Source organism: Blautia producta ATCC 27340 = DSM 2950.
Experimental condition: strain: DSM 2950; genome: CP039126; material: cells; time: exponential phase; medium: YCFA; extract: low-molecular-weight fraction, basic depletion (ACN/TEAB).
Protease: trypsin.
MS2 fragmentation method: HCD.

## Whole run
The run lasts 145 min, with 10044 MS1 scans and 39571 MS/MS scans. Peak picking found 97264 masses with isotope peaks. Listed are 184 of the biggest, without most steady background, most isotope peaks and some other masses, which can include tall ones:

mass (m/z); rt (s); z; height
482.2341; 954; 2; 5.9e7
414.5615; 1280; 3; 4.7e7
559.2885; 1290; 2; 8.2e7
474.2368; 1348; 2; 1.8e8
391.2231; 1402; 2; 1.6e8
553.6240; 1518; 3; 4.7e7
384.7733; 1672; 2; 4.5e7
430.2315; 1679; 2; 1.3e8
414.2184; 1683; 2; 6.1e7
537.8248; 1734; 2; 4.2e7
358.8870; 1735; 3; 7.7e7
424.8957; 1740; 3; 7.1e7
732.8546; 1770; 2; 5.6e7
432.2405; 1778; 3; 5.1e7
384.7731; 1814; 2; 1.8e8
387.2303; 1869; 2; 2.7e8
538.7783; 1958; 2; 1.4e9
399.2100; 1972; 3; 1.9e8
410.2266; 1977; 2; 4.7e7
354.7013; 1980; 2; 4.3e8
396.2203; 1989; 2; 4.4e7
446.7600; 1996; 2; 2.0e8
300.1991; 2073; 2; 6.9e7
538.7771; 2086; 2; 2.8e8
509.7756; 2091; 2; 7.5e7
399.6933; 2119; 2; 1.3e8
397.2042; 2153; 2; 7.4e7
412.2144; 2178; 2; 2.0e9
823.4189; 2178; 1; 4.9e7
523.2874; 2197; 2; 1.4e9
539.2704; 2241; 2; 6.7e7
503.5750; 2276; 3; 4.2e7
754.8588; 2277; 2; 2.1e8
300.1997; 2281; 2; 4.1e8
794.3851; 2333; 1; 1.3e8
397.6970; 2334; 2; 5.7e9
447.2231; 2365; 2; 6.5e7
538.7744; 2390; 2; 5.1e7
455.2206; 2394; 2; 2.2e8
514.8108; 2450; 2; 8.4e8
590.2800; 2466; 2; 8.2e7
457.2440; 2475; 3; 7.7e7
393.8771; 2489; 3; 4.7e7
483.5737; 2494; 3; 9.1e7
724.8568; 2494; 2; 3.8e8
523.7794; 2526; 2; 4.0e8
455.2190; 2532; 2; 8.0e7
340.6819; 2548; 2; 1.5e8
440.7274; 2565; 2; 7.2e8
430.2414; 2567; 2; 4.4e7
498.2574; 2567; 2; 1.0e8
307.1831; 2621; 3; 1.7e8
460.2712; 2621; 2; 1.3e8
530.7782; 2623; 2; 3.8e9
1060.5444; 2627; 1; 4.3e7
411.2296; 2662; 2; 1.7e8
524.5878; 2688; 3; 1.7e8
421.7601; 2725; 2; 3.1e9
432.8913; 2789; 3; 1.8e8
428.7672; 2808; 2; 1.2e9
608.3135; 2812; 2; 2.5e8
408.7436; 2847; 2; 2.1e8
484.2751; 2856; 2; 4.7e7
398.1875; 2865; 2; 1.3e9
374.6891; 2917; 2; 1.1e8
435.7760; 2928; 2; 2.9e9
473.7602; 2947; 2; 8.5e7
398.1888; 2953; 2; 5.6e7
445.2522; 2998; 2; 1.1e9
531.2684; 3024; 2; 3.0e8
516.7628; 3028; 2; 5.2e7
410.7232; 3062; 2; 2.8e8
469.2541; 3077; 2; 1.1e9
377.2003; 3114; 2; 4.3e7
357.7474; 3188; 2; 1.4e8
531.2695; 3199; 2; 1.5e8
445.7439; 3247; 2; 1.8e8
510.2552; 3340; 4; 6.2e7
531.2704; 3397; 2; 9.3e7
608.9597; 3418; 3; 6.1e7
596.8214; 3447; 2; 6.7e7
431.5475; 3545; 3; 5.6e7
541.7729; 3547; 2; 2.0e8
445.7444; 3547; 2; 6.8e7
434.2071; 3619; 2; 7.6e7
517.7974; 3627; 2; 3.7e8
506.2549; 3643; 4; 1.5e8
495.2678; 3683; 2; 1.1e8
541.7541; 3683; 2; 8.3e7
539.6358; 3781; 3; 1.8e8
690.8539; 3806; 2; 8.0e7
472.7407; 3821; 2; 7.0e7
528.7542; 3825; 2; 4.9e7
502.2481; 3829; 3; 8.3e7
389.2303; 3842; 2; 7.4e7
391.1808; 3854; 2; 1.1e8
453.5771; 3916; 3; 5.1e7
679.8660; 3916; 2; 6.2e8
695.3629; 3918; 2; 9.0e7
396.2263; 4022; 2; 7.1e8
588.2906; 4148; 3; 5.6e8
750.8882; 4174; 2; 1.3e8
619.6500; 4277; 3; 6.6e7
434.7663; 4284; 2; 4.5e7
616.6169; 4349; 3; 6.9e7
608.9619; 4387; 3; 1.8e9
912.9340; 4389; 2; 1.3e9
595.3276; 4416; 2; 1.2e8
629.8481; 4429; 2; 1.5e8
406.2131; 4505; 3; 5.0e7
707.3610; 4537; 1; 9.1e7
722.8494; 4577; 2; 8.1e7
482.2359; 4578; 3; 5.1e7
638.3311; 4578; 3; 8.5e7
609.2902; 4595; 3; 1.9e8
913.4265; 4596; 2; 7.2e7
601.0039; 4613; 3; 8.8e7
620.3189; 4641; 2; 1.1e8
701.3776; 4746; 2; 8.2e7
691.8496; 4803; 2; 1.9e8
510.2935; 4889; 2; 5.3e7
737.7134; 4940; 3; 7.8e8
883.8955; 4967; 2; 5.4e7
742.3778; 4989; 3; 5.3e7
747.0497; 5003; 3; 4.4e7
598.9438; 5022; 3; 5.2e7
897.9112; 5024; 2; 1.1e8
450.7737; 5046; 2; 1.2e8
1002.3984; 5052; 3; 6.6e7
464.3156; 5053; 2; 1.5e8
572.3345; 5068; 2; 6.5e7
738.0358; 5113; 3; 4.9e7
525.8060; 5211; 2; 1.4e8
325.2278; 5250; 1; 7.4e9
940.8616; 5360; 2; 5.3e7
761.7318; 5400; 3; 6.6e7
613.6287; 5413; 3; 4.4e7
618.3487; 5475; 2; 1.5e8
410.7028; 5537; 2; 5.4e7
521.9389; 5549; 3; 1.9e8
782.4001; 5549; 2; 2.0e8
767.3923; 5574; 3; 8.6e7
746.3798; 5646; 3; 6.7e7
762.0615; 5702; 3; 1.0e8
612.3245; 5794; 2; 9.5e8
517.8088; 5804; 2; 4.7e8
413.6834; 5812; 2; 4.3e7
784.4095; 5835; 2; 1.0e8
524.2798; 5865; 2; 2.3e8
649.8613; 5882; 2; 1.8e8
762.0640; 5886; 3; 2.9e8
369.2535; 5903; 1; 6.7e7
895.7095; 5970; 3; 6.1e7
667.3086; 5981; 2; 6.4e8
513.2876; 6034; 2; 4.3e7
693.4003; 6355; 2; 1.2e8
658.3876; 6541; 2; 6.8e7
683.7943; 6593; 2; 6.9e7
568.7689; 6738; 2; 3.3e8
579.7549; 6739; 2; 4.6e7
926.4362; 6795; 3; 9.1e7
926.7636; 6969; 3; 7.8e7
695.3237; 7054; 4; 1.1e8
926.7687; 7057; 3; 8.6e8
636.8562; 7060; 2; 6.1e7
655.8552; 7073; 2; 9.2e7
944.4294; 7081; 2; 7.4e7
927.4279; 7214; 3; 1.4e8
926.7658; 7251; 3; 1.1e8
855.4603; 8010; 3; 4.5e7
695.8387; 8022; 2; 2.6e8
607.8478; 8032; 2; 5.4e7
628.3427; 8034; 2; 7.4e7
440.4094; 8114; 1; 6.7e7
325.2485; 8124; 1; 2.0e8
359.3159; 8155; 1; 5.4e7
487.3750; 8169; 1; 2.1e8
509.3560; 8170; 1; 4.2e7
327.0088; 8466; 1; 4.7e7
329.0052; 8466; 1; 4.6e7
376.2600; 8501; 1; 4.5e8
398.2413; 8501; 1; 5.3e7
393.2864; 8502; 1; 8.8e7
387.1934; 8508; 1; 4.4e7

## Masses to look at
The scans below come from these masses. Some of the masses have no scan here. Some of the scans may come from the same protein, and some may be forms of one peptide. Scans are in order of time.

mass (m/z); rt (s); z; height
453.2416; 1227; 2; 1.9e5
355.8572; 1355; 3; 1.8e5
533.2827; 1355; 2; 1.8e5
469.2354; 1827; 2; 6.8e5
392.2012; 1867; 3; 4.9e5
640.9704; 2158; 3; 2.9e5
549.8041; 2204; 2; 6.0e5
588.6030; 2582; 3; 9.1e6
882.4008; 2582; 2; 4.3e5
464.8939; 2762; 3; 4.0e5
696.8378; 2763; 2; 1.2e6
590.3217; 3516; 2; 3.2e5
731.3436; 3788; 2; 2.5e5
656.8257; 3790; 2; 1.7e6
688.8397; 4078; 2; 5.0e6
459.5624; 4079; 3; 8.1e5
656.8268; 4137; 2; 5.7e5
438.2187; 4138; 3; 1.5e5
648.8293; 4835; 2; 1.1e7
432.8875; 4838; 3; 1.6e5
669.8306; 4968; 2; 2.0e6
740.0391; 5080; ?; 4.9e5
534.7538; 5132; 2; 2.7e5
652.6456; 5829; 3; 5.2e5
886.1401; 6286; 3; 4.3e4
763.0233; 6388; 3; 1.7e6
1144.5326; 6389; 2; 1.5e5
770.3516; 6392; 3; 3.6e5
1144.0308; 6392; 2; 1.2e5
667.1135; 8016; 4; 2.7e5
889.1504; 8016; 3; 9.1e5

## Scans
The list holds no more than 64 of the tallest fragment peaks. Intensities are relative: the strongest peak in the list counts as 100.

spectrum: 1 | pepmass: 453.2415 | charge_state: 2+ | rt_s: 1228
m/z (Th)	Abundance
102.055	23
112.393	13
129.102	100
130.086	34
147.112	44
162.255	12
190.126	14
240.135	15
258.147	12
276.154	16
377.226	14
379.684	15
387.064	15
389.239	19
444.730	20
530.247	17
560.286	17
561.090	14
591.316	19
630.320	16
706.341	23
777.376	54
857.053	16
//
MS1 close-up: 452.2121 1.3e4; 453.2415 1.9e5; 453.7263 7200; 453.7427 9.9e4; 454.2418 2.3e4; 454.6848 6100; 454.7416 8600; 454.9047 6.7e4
Interpreted peaks:
147.112  y(1)
276.154  y(2)
389.239  y(3)
591.316  y(5)
706.341  y(6)
777.376  y(7)
630.320  b(6)
129.102  y(1)-H2O
130.086  y(1)-NH3
258.147  y(2)-H2O
444.730  precursor-NH3++
102.055  imm E
Best match: KADAMLEK
Assignment confidence: 90%
Other contenders: KAADMLEK 5%
More than one sequence is compatible with the scan.

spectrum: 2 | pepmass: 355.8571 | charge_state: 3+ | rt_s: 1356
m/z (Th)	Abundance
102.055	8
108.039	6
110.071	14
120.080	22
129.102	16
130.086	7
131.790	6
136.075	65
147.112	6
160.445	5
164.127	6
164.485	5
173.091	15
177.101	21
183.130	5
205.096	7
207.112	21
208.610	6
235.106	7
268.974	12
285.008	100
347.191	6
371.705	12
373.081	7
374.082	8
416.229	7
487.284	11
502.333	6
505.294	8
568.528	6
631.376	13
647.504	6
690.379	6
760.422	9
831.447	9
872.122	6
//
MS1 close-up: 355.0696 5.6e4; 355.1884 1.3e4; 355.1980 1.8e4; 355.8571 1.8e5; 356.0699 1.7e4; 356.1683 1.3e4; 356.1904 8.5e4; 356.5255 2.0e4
Interpreted peaks:
147.112  y(1)
502.333  y(4)
631.376  y(5)
760.422  y(6)
831.447  y(7)
416.229  y(7)++
235.106  b(2)
129.102  y(1)-H2O
130.086  y(1)-NH3
371.705  y(6)-H2O++
207.112  a(2)
102.055  imm E
136.075  imm Y
Best match: AYAEELNKK
Assignment confidence: 95%

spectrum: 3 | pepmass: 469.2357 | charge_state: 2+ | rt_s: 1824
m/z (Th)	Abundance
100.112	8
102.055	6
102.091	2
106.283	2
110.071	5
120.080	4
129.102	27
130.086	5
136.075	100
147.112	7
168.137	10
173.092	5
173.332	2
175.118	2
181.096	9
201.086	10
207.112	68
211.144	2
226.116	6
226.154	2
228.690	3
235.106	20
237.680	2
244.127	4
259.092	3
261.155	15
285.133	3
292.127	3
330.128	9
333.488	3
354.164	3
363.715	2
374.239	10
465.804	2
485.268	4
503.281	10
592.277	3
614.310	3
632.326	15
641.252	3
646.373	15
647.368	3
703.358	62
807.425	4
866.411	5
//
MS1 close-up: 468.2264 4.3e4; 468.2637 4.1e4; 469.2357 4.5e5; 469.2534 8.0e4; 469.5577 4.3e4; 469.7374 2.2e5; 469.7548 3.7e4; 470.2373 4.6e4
Compared with scan 2, this peptide measures about 128.09 Da lighter. The peaks in common include that scan's b(2) and y(1). Moved by the same mass: that scan's y(4) to 374.239 (y(3) here), y(5) to 503.281 (y(4) here), y(6) to 632.326 (y(5) here), y(7) to 703.358 (y(6) here).
Interpreted peaks:
147.112  y(1)
261.155  y(2)
374.239  y(3)
503.281  y(4)
632.326  y(5)
703.358  y(6)
866.411  y(7)
235.106  b(2)
129.102  y(1)-H2O
130.086  y(1)-NH3
244.127  y(2)-NH3
485.268  y(4)-H2O
614.310  y(5)-H2O
207.112  a(2)
173.092  internal-AE-CO
201.086  internal-AE
259.092  internal-EE
330.128  internal-AEE
102.055  imm E
136.075  imm Y
Best match: AYAEELNK
Assignment confidence: 99%

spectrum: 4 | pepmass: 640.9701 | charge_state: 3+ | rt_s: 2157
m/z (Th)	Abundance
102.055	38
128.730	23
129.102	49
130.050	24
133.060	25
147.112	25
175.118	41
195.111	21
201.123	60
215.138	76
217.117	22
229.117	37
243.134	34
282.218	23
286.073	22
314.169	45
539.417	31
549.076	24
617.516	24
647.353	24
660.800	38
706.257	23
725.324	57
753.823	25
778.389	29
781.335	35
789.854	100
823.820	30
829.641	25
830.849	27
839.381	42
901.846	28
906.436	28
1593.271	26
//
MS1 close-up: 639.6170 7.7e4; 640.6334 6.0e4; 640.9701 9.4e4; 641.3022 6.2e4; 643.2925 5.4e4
Interpreted peaks:
175.118  y(1)
647.353  y(5)
778.389  y(6)
906.436  y(7)
660.800  y(10)++
725.324  y(11)++
789.854  y(12)++
839.381  y(13)++
243.134  b(2)
781.335  y(12)-NH3++
102.055  a(1)
215.138  a(2)
201.123  internal-VE-CO
229.117  internal-VE
Best match: ELVEEYNHQMSEQKR selected as M+1
Assignment confidence: 99%

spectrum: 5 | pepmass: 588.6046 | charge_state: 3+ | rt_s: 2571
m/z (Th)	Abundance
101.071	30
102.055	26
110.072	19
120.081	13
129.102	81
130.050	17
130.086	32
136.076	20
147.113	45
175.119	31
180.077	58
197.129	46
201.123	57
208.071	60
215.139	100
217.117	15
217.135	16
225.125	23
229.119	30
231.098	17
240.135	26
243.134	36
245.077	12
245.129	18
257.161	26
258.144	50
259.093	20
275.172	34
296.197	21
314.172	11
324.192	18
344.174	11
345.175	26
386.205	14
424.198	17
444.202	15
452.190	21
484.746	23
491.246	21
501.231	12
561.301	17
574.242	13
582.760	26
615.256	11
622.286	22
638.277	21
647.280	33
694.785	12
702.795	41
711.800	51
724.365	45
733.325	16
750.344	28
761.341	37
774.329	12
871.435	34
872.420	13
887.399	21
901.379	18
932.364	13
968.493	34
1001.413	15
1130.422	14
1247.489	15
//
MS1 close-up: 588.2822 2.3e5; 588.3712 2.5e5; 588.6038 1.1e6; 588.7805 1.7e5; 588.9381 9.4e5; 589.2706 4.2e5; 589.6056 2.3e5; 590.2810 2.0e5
Interpreted peaks:
147.113  y(1)
275.172  y(2)
491.246  y(4)
622.286  y(5)
750.344  y(6)
887.399  y(7)
444.202  y(7)++
501.231  y(8)++
582.760  y(9)++
647.280  y(10)++
711.800  y(11)++
761.341  y(12)++
243.134  b(2)
129.102  y(1)-H2O
130.086  y(1)-NH3
257.161  y(2)-H2O
258.144  y(2)-NH3
386.205  y(3)-H2O
733.325  y(6)-NH3
574.242  y(9)-NH3++
638.277  y(10)-H2O++
702.795  y(11)-H2O++
225.125  b(2)-H2O
324.192  b(3)-H2O
102.055  a(1)
215.139  a(2)
201.123  internal-VE-CO
229.119  internal-VE
231.098  internal-EE-CO
259.093  internal-EE
101.071  imm Q
110.072  imm H
136.076  imm Y
Best match: ELVEEYNHQMSEQK
Assignment confidence: 99%

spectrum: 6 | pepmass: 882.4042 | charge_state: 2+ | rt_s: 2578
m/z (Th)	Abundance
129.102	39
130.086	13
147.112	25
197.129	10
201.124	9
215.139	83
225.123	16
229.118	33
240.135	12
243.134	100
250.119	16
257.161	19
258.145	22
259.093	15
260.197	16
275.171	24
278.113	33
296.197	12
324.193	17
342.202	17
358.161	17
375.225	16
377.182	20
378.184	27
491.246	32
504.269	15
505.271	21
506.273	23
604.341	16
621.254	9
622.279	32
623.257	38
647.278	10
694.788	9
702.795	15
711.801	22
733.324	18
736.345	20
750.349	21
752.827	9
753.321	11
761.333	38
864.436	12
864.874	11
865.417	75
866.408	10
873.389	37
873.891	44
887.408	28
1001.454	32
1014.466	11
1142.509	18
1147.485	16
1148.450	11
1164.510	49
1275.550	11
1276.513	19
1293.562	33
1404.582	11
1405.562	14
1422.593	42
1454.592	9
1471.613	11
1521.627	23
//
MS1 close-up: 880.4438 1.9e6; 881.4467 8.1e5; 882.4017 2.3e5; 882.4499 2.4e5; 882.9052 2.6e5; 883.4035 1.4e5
The same neutral mass as scan 5, in a different charge state and at about the same time. Recurring here: that scan's y(2), y(4), y(5), y(6), y(7), y(10)++, y(11)++ and y(12)++.
Interpreted peaks:
147.112  y(1)
275.171  y(2)
491.246  y(4)
622.279  y(5)
750.349  y(6)
887.408  y(7)
1001.454  y(8)
1164.510  y(9)
1293.562  y(10)
647.278  y(10)++
1422.593  y(11)
711.801  y(11)++
761.333  y(12)++
243.134  b(2)
342.202  b(3)
1142.509  b(9)
129.102  y(1)-H2O
130.086  y(1)-NH3
257.161  y(2)-H2O
258.145  y(2)-NH3
733.324  y(6)-NH3
1147.485  y(9)-NH3
1275.550  y(10)-H2O
1276.513  y(10)-NH3
1404.582  y(11)-H2O
1405.562  y(11)-NH3
702.795  y(11)-H2O++
752.827  y(12)-NH3++
225.123  b(2)-H2O
324.193  b(3)-H2O
1471.613  b(12)-H2O
215.139  a(2)
873.389  precursor-H2O++
873.891  precursor-NH3++
201.124  internal-VE-CO
229.118  internal-VE
250.119  internal-YN-CO
259.093  internal-EE
278.113  internal-YN
358.161  internal-VEE
Best match: ELVEEYNHQMSEQK
Assignment confidence: 90%

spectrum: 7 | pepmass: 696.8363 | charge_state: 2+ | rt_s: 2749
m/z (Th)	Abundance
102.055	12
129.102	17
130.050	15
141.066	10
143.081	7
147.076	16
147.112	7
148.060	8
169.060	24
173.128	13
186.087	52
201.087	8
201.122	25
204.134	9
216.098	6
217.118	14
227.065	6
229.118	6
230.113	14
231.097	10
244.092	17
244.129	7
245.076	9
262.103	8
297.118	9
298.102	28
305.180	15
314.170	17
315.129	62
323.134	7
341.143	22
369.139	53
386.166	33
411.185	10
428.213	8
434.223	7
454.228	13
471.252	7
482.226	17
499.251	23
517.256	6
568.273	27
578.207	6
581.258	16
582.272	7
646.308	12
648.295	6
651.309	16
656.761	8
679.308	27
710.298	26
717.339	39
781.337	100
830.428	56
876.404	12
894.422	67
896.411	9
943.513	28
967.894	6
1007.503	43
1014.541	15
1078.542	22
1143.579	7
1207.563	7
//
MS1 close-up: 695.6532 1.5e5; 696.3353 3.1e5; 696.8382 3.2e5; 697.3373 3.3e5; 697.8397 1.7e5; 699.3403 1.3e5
Interpreted peaks:
147.112  y(1)
204.134  y(2)
305.180  y(3)
434.223  y(4)
581.258  y(5)
710.298  y(6)
781.337  y(7)
894.422  y(8)
1007.503  y(9)
1078.542  y(10)
186.087  b(2)
315.129  b(3)
386.166  b(4)
499.251  b(5)
129.102  y(1)-H2O
517.256  y(5)-CH4SO
717.339  y(7)-CH4SO
830.428  y(8)-CH4SO
876.404  y(8)-H2O
1014.541  y(10)-CH4SO
1143.579  y(11)-CH4SO
169.060  b(2)-NH3
297.118  b(3)-H2O
298.102  b(3)-NH3
369.139  b(4)-NH3
482.226  b(5)-NH3
471.252  a(5)
201.087  internal-EA
216.098  internal-NE-CO
231.097  internal-ET
244.092  internal-NE
314.170  internal-EAL
428.213  internal-NEAL
102.055  imm E
Best match: ANEALIAEM(+15.99)ETGK
Assignment confidence: 99%

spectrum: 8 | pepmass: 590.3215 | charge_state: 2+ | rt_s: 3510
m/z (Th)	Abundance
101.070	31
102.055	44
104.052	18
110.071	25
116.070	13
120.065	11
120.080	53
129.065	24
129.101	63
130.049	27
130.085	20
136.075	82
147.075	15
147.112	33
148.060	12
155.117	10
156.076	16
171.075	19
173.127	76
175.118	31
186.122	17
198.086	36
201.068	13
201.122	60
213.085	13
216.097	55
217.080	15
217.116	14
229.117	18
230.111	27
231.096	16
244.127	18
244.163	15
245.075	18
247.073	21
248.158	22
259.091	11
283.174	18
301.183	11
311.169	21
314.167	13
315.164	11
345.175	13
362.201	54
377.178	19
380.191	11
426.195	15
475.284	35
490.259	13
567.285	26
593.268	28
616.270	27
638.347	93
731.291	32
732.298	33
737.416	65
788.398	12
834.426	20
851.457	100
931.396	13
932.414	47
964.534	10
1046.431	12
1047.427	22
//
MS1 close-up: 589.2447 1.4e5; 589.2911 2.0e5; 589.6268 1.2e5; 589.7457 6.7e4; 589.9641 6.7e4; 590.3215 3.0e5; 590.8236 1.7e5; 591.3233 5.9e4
Interpreted peaks:
147.112  y(1)
248.158  y(2)
362.201  y(3)
475.284  y(4)
638.347  y(5)
737.416  y(6)
851.457  y(7)
964.534  y(8)
129.065  b(2)
216.097  b(3)
129.101  y(1)-H2O
130.085  y(1)-NH3
345.175  y(3)-NH3
834.426  y(7)-NH3
198.086  b(3)-H2O
311.169  b(4)-H2O
426.195  b(5)-NH3
101.070  a(2)
173.127  internal-SL-CO
201.122  internal-SL
315.164  internal-SLN
377.178  internal-NVY
490.259  internal-LNVY
136.075  imm Y
Best match: GASLNVYINTK
Assignment confidence: 99%

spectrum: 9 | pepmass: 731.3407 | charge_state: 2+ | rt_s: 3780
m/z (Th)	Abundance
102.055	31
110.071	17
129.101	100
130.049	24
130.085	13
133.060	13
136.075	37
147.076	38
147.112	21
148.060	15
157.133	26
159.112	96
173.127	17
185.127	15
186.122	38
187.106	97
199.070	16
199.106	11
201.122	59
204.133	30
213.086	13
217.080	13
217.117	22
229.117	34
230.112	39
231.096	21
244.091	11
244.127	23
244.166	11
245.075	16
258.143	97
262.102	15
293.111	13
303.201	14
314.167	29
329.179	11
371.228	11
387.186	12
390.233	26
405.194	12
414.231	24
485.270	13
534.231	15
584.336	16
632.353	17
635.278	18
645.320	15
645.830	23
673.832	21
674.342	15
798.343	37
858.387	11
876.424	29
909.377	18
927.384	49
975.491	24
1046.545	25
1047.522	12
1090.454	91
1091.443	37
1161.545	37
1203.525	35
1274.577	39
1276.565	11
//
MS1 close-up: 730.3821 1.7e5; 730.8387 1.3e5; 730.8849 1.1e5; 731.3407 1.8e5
Interpreted peaks:
147.112  y(1)
405.194  y(3)
534.231  y(4)
635.278  y(5)
798.343  y(6)
927.384  y(7)
1090.454  y(8)
1203.525  y(9)
1274.577  y(10)
187.106  b(2)
258.143  b(3)
371.228  b(4)
129.101  y(1)-H2O
130.085  y(1)-NH3
387.186  y(3)-H2O
909.377  y(7)-H2O
645.320  b(6)-H2O
159.112  a(2)
102.055  imm E
136.075  imm Y
Best match: SVALYEYTEEEK selected as M+1
Assignment confidence: 99%

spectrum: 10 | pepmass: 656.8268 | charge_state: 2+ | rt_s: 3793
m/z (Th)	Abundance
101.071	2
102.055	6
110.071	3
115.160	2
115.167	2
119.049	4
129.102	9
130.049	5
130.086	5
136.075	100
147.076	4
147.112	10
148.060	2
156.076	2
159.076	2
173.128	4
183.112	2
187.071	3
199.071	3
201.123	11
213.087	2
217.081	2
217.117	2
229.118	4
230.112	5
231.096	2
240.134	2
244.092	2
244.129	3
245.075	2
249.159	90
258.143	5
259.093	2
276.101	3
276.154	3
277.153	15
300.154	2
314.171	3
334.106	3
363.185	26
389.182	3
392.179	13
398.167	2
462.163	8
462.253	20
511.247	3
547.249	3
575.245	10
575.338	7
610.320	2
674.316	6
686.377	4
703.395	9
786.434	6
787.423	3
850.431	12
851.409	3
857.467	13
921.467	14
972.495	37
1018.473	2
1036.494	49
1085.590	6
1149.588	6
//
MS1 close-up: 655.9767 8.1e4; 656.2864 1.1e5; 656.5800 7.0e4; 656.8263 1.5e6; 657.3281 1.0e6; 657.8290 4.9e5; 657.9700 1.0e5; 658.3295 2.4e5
Interpreted peaks:
147.112  y(1)
276.154  y(2)
363.185  y(3)
462.253  y(4)
575.338  y(5)
703.395  y(6)
850.431  y(7)
921.467  y(8)
1036.494  y(9)
277.153  b(2)
392.179  b(3)
129.102  y(1)-H2O
130.086  y(1)-NH3
258.143  y(2)-H2O
786.434  y(7)-CH4SO
857.467  y(8)-CH4SO
972.495  y(9)-CH4SO
1018.473  y(9)-H2O
674.316  b(6)-CH4SO
249.159  a(2)
159.076  internal-DA-CO
187.071  internal-DA
199.071  internal-SE-H2O
201.123  internal-LD-CO
217.081  internal-SE
229.118  internal-LD
276.101  internal-M(+15.99)Q
300.154  internal-LDA
334.106  internal-DAM(+15.99)
389.182  internal-M(+15.99)QI
462.163  internal-DAM(+15.99)Q
101.071  imm Q
102.055  imm E
136.075  imm Y
Best match: YLDAM(+15.99)QIVSEK
Assignment confidence: 99%

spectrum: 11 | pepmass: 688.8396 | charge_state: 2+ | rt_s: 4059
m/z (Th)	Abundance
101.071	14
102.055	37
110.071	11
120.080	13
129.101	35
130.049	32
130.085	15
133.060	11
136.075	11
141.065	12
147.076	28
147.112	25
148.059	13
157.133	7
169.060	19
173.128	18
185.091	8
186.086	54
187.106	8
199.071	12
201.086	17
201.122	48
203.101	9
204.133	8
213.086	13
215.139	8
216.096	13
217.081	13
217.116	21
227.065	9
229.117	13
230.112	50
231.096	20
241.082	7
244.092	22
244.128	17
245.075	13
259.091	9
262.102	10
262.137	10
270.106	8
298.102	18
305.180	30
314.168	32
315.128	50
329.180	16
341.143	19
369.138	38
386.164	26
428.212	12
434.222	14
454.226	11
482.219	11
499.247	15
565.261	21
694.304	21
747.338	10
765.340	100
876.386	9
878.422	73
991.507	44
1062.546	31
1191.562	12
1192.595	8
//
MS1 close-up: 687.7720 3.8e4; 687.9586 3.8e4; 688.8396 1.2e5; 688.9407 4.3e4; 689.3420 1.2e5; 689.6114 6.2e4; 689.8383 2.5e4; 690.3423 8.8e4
Relative to scan 7, this peptide measures about 15.99 Da lighter. Recurring here: scan 7's b(2), b(3), b(4), b(5), y(1), y(2), y(3) and y(4). Moved by the same mass: that scan's y(5) to 565.261, y(6) to 694.304, y(7) to 765.340, y(8) to 878.422, y(9) to 991.507.
Interpreted peaks:
147.112  y(1)
204.133  y(2)
305.180  y(3)
434.222  y(4)
565.261  y(5)
694.304  y(6)
765.340  y(7)
878.422  y(8)
991.507  y(9)
1062.546  y(10)
186.086  b(2)
315.128  b(3)
386.164  b(4)
499.247  b(5)
129.101  y(1)-H2O
130.085  y(1)-NH3
187.106  y(2)-NH3
169.060  b(2)-NH3
298.102  b(3)-NH3
369.138  b(4)-NH3
482.219  b(5)-NH3
201.086  internal-EA
203.101  internal-ET-CO
213.086  internal-ET-H2O
216.096  internal-NE-CO
231.096  internal-ET
244.092  internal-NE
314.168  internal-EAL
428.212  internal-NEAL
102.055  imm E
Best match: ANEALIAEMETGK
Assignment confidence: 99%

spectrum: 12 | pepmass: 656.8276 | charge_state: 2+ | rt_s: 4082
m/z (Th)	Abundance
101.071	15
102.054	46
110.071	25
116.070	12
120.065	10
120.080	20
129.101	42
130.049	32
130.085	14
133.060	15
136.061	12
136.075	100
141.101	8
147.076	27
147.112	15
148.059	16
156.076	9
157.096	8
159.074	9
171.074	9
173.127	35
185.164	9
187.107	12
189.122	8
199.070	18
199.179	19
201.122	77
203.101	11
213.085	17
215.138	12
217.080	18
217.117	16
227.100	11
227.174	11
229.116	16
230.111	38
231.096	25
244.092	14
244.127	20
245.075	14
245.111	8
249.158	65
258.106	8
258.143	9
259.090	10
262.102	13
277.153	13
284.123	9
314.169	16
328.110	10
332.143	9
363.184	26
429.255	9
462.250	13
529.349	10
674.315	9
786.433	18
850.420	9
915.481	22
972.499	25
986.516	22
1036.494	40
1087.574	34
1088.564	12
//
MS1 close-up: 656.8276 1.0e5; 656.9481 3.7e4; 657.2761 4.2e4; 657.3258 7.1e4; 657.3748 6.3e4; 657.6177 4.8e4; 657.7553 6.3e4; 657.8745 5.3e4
Same precursor as scan 10, but 5 min later. The peaks in common include scan 10's b(2), y(1), y(3), y(4), y(7) and y(9).
Interpreted peaks:
147.112  y(1)
363.184  y(3)
462.250  y(4)
850.420  y(7)
1036.494  y(9)
277.153  b(2)
129.101  y(1)-H2O
130.085  y(1)-NH3
258.143  y(2)-H2O
786.433  y(7)-CH4SO
249.158  a(2)
101.071  imm Q
102.054  imm E
136.075  imm Y
Best match: YLDAM(+15.99)QIVSEK
Assignment confidence: 99%

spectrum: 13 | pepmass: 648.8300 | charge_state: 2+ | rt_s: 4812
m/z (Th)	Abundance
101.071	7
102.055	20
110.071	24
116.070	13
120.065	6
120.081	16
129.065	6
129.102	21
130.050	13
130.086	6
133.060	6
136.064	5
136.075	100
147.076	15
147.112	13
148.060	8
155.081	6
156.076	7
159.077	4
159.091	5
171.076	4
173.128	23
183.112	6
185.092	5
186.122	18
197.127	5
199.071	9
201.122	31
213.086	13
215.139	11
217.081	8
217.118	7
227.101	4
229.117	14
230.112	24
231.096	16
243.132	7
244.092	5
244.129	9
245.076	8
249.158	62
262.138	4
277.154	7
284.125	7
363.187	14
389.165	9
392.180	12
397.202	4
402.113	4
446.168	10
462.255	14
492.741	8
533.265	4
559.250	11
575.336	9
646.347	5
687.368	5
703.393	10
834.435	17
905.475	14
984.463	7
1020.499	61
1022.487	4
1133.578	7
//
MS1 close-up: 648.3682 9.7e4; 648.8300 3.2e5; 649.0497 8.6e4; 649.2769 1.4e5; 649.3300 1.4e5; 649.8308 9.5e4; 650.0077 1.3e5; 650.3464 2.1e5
Compared with scan 10, the neutral mass is about 15.99 Da lighter. The peaks in common include that scan's b(2), b(3), y(1), y(3), y(4), y(5) and y(6). Moved by the same mass: that scan's y(7) to 834.435, y(8) to 905.475, y(9) to 1020.499.
Interpreted peaks:
147.112  y(1)
363.187  y(3)
462.255  y(4)
575.336  y(5)
703.393  y(6)
834.435  y(7)
905.475  y(8)
1020.499  y(9)
1133.578  y(10)
277.154  b(2)
392.180  b(3)
129.102  y(1)-H2O
130.086  y(1)-NH3
249.158  a(2)
199.071  internal-SE-H2O
201.122  internal-LD-CO
217.081  internal-SE
229.117  internal-LD
446.168  internal-DAMQ
101.071  imm Q
102.055  imm E
136.075  imm Y
Best match: YLDAMQIVSEK
Assignment confidence: 99%

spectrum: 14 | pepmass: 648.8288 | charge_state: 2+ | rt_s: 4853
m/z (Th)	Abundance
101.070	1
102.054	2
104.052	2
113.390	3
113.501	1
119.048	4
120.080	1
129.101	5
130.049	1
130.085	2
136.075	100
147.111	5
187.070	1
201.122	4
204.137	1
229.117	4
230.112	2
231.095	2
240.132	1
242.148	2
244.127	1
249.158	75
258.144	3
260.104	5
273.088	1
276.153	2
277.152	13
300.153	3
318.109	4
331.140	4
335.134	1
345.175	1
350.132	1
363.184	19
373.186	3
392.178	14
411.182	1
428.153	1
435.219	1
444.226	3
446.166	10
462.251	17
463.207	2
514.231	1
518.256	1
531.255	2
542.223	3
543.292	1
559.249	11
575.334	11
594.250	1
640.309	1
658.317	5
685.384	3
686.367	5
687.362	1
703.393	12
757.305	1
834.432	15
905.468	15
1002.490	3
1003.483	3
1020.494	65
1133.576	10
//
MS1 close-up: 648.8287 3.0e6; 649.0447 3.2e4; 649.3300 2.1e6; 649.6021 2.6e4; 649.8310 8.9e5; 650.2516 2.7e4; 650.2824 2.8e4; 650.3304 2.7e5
The same precursor as scan 13. Shared peaks include scan 13's y(3), y(4), y(5), y(6), y(7), y(8), y(9) and y(10).
Interpreted peaks:
147.111  y(1)
276.153  y(2)
363.184  y(3)
462.251  y(4)
575.334  y(5)
703.393  y(6)
834.432  y(7)
905.468  y(8)
1020.494  y(9)
1133.576  y(10)
277.152  b(2)
392.178  b(3)
594.250  b(5)
129.101  y(1)-H2O
130.085  y(1)-NH3
258.144  y(2)-H2O
345.175  y(3)-H2O
685.384  y(6)-H2O
686.367  y(6)-NH3
1002.490  y(9)-H2O
1003.483  b(9)-H2O
249.158  a(2)
640.309  precursor-NH3++
187.070  internal-DA
201.122  internal-LD-CO
229.117  internal-LD
242.148  internal-QI
260.104  internal-MQ
300.153  internal-LDA
318.109  internal-DAM
331.140  internal-AMQ
373.186  internal-MQI
444.226  internal-AMQI
446.166  internal-DAMQ
101.070  imm Q
102.054  imm E
104.052  imm M
136.075  imm Y
Best match: YLDAMQIVSEK
Assignment confidence: 99%

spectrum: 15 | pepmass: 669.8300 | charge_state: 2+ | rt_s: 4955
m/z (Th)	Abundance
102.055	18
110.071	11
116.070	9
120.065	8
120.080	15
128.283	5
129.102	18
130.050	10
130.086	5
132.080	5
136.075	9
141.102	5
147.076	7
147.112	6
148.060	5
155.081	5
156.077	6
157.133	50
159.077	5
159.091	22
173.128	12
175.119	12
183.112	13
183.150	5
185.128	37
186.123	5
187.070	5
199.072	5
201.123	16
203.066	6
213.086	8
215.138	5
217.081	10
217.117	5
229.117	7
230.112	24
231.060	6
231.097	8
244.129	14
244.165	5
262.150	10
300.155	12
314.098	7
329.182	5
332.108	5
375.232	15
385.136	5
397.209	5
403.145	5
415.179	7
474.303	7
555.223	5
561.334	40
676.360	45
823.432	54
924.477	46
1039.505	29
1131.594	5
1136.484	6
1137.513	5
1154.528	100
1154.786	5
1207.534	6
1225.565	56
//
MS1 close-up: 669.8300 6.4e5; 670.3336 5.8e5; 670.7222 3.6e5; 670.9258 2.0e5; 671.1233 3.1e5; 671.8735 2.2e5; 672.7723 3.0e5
Interpreted peaks:
175.119  y(1)
262.150  y(2)
375.232  y(3)
474.303  y(4)
561.334  y(5)
676.360  y(6)
823.432  y(7)
924.477  y(8)
1039.505  y(9)
1154.528  y(10)
1225.565  y(11)
185.128  b(2)
300.155  b(3)
415.179  b(4)
1137.513  y(10)-NH3
157.133  a(2)
159.077  internal-AD-CO
173.128  internal-LS-CO
183.112  internal-LS-H2O
187.070  internal-AD
199.072  internal-DT-H2O
201.123  internal-LS
203.066  internal-DS
217.081  internal-DT
231.060  internal-DD
314.098  internal-DDT-H2O
332.108  internal-DDT
403.145  internal-ADDT
120.080  imm F
Best match: IADDTFDSVLSR
Assignment confidence: 99%

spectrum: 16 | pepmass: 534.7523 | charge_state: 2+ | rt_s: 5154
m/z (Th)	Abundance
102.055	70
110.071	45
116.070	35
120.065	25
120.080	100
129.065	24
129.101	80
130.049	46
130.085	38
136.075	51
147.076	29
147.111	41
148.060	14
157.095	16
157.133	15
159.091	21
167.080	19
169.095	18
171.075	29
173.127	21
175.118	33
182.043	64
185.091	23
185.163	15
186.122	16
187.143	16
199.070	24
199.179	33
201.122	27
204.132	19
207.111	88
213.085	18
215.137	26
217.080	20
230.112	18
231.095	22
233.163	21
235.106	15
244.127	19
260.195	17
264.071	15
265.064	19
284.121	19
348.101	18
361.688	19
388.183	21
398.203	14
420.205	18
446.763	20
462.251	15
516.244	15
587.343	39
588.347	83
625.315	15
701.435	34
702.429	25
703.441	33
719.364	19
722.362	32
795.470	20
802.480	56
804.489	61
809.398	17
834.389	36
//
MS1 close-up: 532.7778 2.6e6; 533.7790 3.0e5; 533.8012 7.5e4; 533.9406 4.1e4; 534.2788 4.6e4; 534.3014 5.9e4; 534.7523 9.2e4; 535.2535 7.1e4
Interpreted peaks:
147.111  y(1)
204.132  y(2)
420.205  y(4)
719.364  y(6)
834.389  y(7)
235.106  b(2)
129.101  y(1)-H2O
130.085  y(1)-NH3
186.122  y(2)-H2O
207.111  a(2)
516.244  internal-DWLT
120.080  imm F
159.091  imm W
Best match: SFDWLTDGK
Assignment confidence: 80%
Other contenders: anything else 20%

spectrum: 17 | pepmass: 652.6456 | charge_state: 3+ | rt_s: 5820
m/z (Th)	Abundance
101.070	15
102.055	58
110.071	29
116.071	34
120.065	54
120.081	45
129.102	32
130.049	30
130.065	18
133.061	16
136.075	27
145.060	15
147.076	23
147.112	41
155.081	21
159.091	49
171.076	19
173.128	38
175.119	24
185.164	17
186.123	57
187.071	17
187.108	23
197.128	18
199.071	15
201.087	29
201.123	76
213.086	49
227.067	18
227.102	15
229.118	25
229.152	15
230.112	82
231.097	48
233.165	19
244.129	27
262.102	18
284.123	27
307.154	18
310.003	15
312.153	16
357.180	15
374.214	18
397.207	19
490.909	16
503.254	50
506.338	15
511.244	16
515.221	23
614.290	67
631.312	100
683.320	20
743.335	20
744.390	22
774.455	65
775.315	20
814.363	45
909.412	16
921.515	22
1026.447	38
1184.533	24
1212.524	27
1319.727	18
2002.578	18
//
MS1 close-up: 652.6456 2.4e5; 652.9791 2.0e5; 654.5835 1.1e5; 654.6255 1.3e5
Interpreted peaks:
175.119  y(1)
374.214  y(4)
503.254  y(5)
631.312  y(6)
744.390  y(7)
515.221  b(4)
614.290  b(5)
743.335  b(6)
814.363  b(7)
1026.447  b(9)
1212.524  b(10)
307.154  y(6)-H2O++
187.108  a(2)
1184.533  a(10)
284.123  internal-APD
397.207  internal-VEAP
101.070  imm Q
102.055  imm E
110.071  imm H
136.075  imm Y
159.091  imm W
Best match: DVYHVEAPDWLQEAAGR
Assignment confidence: 99%

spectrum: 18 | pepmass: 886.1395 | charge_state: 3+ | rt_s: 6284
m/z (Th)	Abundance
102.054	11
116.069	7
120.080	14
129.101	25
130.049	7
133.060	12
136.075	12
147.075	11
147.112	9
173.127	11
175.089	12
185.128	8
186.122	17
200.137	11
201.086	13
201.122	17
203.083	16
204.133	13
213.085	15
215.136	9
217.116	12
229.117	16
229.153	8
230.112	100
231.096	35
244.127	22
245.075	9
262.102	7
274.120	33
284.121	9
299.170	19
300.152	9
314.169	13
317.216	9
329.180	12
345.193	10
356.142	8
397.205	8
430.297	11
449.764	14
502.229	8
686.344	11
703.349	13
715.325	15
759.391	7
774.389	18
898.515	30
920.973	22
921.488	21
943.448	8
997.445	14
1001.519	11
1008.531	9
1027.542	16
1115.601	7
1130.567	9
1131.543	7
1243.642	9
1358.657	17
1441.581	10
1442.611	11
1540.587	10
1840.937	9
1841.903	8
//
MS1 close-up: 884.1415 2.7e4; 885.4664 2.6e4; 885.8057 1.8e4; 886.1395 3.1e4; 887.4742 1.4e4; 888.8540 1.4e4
Interpreted peaks:
147.112  y(1)
204.133  y(2)
317.216  y(3)
430.297  y(4)
898.515  y(8)
449.764  y(8)++
1840.937  y(16)
920.973  y(16)++
203.083  b(2)
274.120  b(3)
502.229  b(5)
686.344  b(7)
129.101  y(1)-H2O
186.122  y(2)-H2O
175.089  a(2)
300.152  internal-AVE
314.169  internal-ELA
356.142  internal-EPE
715.325  internal-PPIYED
102.054  imm E
136.075  imm Y
Best match: MAAVELAKPPIYEDVEPEEIIIGK selected as M+2
Assignment confidence: 90%

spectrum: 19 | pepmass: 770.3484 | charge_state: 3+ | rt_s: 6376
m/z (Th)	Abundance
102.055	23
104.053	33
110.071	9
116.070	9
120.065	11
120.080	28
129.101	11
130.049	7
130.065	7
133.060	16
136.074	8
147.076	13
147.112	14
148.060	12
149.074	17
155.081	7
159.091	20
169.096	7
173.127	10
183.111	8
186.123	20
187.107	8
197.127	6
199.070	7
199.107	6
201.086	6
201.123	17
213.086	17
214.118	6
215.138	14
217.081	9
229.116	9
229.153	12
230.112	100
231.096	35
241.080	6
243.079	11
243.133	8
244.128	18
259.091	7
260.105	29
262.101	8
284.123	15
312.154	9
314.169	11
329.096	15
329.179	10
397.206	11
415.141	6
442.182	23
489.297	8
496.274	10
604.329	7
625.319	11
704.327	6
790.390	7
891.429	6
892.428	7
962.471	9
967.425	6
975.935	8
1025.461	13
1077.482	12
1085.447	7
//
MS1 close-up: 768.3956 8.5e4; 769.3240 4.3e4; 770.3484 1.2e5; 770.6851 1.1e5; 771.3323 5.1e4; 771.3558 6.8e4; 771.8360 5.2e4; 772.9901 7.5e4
Interpreted peaks:
147.112  y(1)
489.297  y(4)
604.329  y(5)
790.390  y(7)
891.429  y(8)
962.471  y(9)
975.935  y(17)++
1025.461  y(18)++
260.105  b(2)
129.101  y(1)-H2O
329.179  y(6)-H2O++
967.425  y(17)-NH3++
243.079  b(2)-NH3
104.053  imm M
120.080  imm F
892.428  y(8) isotope
Best match: MQVNFDTLNFDATDADTLQK with a sodium ion in place of a proton (+21.982 Da) (unlocalised)
Assignment confidence: 40%
Other contenders: anything else 60%

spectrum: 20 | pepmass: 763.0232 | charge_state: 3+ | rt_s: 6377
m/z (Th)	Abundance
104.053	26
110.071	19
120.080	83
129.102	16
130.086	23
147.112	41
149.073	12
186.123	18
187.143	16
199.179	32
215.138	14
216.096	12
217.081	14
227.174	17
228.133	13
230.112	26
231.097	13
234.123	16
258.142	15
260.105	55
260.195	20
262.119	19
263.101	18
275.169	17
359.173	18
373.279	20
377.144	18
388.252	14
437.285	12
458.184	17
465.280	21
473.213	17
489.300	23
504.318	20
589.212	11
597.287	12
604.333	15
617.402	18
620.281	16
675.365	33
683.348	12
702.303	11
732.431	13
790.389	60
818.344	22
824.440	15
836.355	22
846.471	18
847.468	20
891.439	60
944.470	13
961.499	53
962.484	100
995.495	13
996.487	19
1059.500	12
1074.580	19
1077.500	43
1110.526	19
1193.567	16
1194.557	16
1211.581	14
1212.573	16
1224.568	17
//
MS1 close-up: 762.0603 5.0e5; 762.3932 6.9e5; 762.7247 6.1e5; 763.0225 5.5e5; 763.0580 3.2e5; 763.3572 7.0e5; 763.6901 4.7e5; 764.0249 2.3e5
Interpreted peaks:
147.112  y(1)
275.169  y(2)
388.252  y(3)
489.300  y(4)
604.333  y(5)
675.365  y(6)
790.389  y(7)
891.439  y(8)
1077.500  y(10)
1224.568  y(11)
260.105  b(2)
359.173  b(3)
473.213  b(4)
620.281  b(5)
836.355  b(7)
129.102  y(1)-H2O
130.086  y(1)-NH3
258.142  y(2)-NH3
944.470  y(9)-H2O
818.344  b(7)-H2O
187.143  internal-TL-CO
215.138  internal-TL
217.081  internal-DT
228.133  internal-QV
234.123  internal-NF-CO
262.119  internal-NF
263.101  internal-FD
377.144  internal-NFD
104.053  imm M
120.080  imm F
Best match: MQVNFDTLNFDATDADTLQK
Assignment confidence: 99%

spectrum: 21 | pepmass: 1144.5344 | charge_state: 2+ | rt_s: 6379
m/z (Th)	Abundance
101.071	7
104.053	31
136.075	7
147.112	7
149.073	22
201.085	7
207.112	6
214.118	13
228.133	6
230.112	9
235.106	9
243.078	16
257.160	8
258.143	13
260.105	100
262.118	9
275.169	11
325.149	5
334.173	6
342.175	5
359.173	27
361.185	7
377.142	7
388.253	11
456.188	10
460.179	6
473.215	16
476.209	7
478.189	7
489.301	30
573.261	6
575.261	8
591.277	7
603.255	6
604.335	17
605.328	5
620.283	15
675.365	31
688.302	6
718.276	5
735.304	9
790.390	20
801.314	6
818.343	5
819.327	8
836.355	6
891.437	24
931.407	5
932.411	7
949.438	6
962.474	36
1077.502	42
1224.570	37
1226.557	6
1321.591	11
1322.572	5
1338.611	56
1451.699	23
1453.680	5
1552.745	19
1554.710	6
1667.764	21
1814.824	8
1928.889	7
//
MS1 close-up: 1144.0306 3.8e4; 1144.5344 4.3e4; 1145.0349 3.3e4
Interpreted peaks:
147.112  y(1)
275.169  y(2)
388.253  y(3)
489.301  y(4)
675.365  y(6)
790.390  y(7)
891.437  y(8)
962.474  y(9)
1077.502  y(10)
1224.570  y(11)
1338.611  y(12)
1451.699  y(13)
1552.745  y(14)
1667.764  y(15)
1814.824  y(16)
1928.889  y(17)
260.105  b(2)
359.173  b(3)
473.215  b(4)
620.283  b(5)
735.304  b(6)
836.355  b(7)
949.438  b(8)
257.160  y(2)-H2O
258.143  y(2)-NH3
1321.591  y(12)-NH3
243.078  b(2)-NH3
456.188  b(4)-NH3
603.255  b(5)-NH3
718.276  b(6)-NH3
818.343  b(7)-H2O
819.327  b(7)-NH3
932.411  b(8)-NH3
214.118  internal-VN
228.133  internal-QV
262.118  internal-NF
342.175  internal-QVN
361.185  internal-VNF
377.142  internal-NFD
476.209  internal-VNFD
478.189  internal-NFDT
101.071  imm Q
104.053  imm M
Best match: MQVNFDTLNFDATDADTLQK selected as M+1
Assignment confidence: 99%

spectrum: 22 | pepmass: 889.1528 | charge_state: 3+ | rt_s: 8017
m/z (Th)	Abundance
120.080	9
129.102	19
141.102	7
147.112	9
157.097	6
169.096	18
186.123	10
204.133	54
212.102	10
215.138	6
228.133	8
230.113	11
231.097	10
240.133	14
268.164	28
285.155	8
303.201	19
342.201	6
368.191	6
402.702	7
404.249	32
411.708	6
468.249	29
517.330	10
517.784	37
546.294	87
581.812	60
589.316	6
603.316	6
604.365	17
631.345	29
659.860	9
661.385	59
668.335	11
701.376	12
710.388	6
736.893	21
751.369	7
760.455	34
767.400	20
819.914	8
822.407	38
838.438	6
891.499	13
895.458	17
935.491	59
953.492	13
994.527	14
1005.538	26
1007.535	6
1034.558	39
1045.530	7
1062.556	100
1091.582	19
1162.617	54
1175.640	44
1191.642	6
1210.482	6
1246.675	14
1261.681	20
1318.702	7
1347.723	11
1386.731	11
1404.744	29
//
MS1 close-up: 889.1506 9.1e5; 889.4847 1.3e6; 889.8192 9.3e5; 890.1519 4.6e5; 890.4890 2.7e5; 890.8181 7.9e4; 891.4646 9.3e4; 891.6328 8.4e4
Interpreted peaks:
147.112  y(1)
204.133  y(2)
303.201  y(3)
404.249  y(4)
517.330  y(5)
604.365  y(6)
661.385  y(7)
760.455  y(8)
891.499  y(9)
1005.538  y(10)
1062.556  y(11)
1175.640  y(12)
1246.675  y(13)
1347.723  y(14)
1404.744  y(15)
169.096  b(2)
268.164  b(3)
751.369  b(10)
822.407  b(11)
935.491  b(12)
1034.558  b(13)
1091.582  b(14)
1162.617  b(15)
1261.681  b(16)
1318.702  b(17)
129.102  y(1)-H2O
186.123  y(2)-H2O
1045.530  y(11)-NH3
1386.731  y(15)-H2O
141.102  a(2)
157.097  internal-VG
212.102  internal-PGG
215.138  internal-LT
228.133  internal-VGA
230.113  internal-ASA
285.155  internal-LGN
Best match: APVPGGGGASALVGAVGTALGNMVGSLTVGK
Assignment confidence: 70%
Other contenders: PAVPGGGGASALVGAVGTALGNMVGSLTVGK 25%
The order of two neighbouring residues is in doubt.

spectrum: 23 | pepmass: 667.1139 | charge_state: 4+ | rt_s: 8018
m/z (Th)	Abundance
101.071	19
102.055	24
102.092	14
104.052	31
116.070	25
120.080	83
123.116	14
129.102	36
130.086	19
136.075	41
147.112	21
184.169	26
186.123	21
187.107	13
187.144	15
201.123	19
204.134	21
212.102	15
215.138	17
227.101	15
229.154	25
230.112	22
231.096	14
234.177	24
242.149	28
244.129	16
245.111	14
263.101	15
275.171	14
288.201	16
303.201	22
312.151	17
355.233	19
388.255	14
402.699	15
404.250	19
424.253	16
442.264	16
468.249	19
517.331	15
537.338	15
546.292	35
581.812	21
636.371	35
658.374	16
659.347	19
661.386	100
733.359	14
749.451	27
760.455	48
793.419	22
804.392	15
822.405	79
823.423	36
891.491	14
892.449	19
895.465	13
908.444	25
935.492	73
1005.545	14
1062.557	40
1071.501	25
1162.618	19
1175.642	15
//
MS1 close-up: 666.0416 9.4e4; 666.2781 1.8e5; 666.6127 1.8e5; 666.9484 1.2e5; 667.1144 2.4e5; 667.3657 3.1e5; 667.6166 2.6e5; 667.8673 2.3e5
Interpreted peaks:
147.112  y(1)
204.134  y(2)
303.201  y(3)
404.250  y(4)
517.331  y(5)
661.386  y(7)
760.455  y(8)
891.491  y(9)
1005.545  y(10)
1062.557  y(11)
1175.642  y(12)
822.405  b(11)
935.492  b(12)
1162.618  b(15)
129.102  y(1)-H2O
130.086  y(1)-NH3
186.123  y(2)-H2O
187.107  y(2)-NH3
733.359  b(10)-H2O
804.392  b(11)-H2O
212.102  internal-PGG
230.112  internal-ASA
242.149  internal-ALG
244.129  internal-VGS
104.052  imm M
Best match: APVPGGGGASALVGAVGTALGNMVGSLTVGK
Assignment confidence: 90%

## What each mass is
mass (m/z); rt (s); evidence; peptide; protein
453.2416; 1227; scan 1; KADAMLEK; Cyclodeaminase/cyclohydrolase family protein (A0ABX6J2B3)
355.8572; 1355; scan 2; AYAEELNKK; Cyclodeaminase/cyclohydrolase family protein (A0ABX6J2B3)
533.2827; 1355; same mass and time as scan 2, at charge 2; AYAEELNKK; Cyclodeaminase/cyclohydrolase family protein (A0ABX6J2B3)
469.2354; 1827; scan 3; AYAEELNK; Cyclodeaminase/cyclohydrolase family protein (A0ABX6J2B3)
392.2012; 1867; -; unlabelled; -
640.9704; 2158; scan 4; ELVEEYNHQMSEQKR selected as M+1; DUF6673 domain-containing protein (A0ABX6JF96)
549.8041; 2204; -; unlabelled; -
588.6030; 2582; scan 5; ELVEEYNHQMSEQK; DUF6673 domain-containing protein (A0ABX6JF96)
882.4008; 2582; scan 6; ELVEEYNHQMSEQK; DUF6673 domain-containing protein (A0ABX6JF96)
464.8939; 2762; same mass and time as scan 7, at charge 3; ANEALIAEM(+15.99)ETGK; DUF6673 domain-containing protein (A0ABX6JF96)
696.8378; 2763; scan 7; ANEALIAEM(+15.99)ETGK; DUF6673 domain-containing protein (A0ABX6JF96)
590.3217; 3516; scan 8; GASLNVYINTK; Cyclodeaminase/cyclohydrolase family protein (A0ABX6J2B3)
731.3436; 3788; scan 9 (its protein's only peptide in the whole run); SVALYEYTEEEK selected as M+1; Tail fiber domain-containing protein (A0ABX6JB11) (rests on one peptide)
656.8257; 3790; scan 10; YLDAM(+15.99)QIVSEK; DUF6673 domain-containing protein (A0ABX6JF96)
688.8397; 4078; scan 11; ANEALIAEMETGK; DUF6673 domain-containing protein (A0ABX6JF96)
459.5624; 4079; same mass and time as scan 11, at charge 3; ANEALIAEMETGK; DUF6673 domain-containing protein (A0ABX6JF96)
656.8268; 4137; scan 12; YLDAM(+15.99)QIVSEK; DUF6673 domain-containing protein (A0ABX6JF96)
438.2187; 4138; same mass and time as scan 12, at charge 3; YLDAM(+15.99)QIVSEK; DUF6673 domain-containing protein (A0ABX6JF96)
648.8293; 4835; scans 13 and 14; YLDAMQIVSEK; DUF6673 domain-containing protein (A0ABX6JF96)
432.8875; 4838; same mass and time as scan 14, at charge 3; YLDAMQIVSEK; DUF6673 domain-containing protein (A0ABX6JF96)
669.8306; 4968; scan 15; IADDTFDSVLSR; Cyclodeaminase/cyclohydrolase family protein (A0ABX6J2B3)
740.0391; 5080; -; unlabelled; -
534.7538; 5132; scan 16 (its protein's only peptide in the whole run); SFDWLTDGK (uncertain); Tail fiber domain-containing protein (A0ABX6JB11), if the peptide is right (rests on one peptide)
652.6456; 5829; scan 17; DVYHVEAPDWLQEAAGR; Substrate-binding domain-containing protein (A0ABX6JG42)
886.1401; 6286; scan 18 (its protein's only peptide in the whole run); MAAVELAKPPIYEDVEPEEIIIGK selected as M+2; Tail fiber domain-containing protein (A0ABX6JB11) (rests on one peptide)
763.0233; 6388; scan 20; MQVNFDTLNFDATDADTLQK; DUF6673 domain-containing protein (A0ABX6JF96)
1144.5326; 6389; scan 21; MQVNFDTLNFDATDADTLQK selected as M+1; DUF6673 domain-containing protein (A0ABX6JF96)
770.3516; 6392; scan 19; MQVNFDTLNFDATDADTLQK with a sodium ion in place of a proton (+21.982 Da) (unlocalised) (only a guess); DUF6673 domain-containing protein (A0ABX6JF96), if the peptide is right
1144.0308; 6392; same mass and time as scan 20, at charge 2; MQVNFDTLNFDATDADTLQK; DUF6673 domain-containing protein (A0ABX6JF96)
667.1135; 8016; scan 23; APVPGGGGASALVGAVGTALGNMVGSLTVGK; Cyclodeaminase/cyclohydrolase family protein (A0ABX6J2B3)
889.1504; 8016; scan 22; APVPGGGGASALVGAVGTALGNMVGSLTVGK (uncertain); Cyclodeaminase/cyclohydrolase family protein (A0ABX6J2B3), if the peptide is right

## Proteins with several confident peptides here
- Scans 1, 2, 3, 8, 15 and 23: 6 peptides of Cyclodeaminase/cyclohydrolase family protein (GXM18_01165, A0ABX6J2B3). These scans cover residues 19-49, 161-171, 177-192 and 196-207 of its 209 residues. Scan 22 may belong here too.
- Scans 4, 5, 6, 7, 10, 11, 12, 13, 14, 20 and 21: 5 peptides of DUF6673 domain-containing protein (GXM18_27475, A0ABX6JF96). These scans cover residues 1-31 and 84-111 of its 116 residues. Scan 19 may belong here too.
- Scans 9 and 18: 2 peptides of Tail fiber domain-containing protein (GXM18_17985, A0ABX6JB11). These scans cover residues 1119-1154 of its 1156 residues. Scan 16 may belong here too.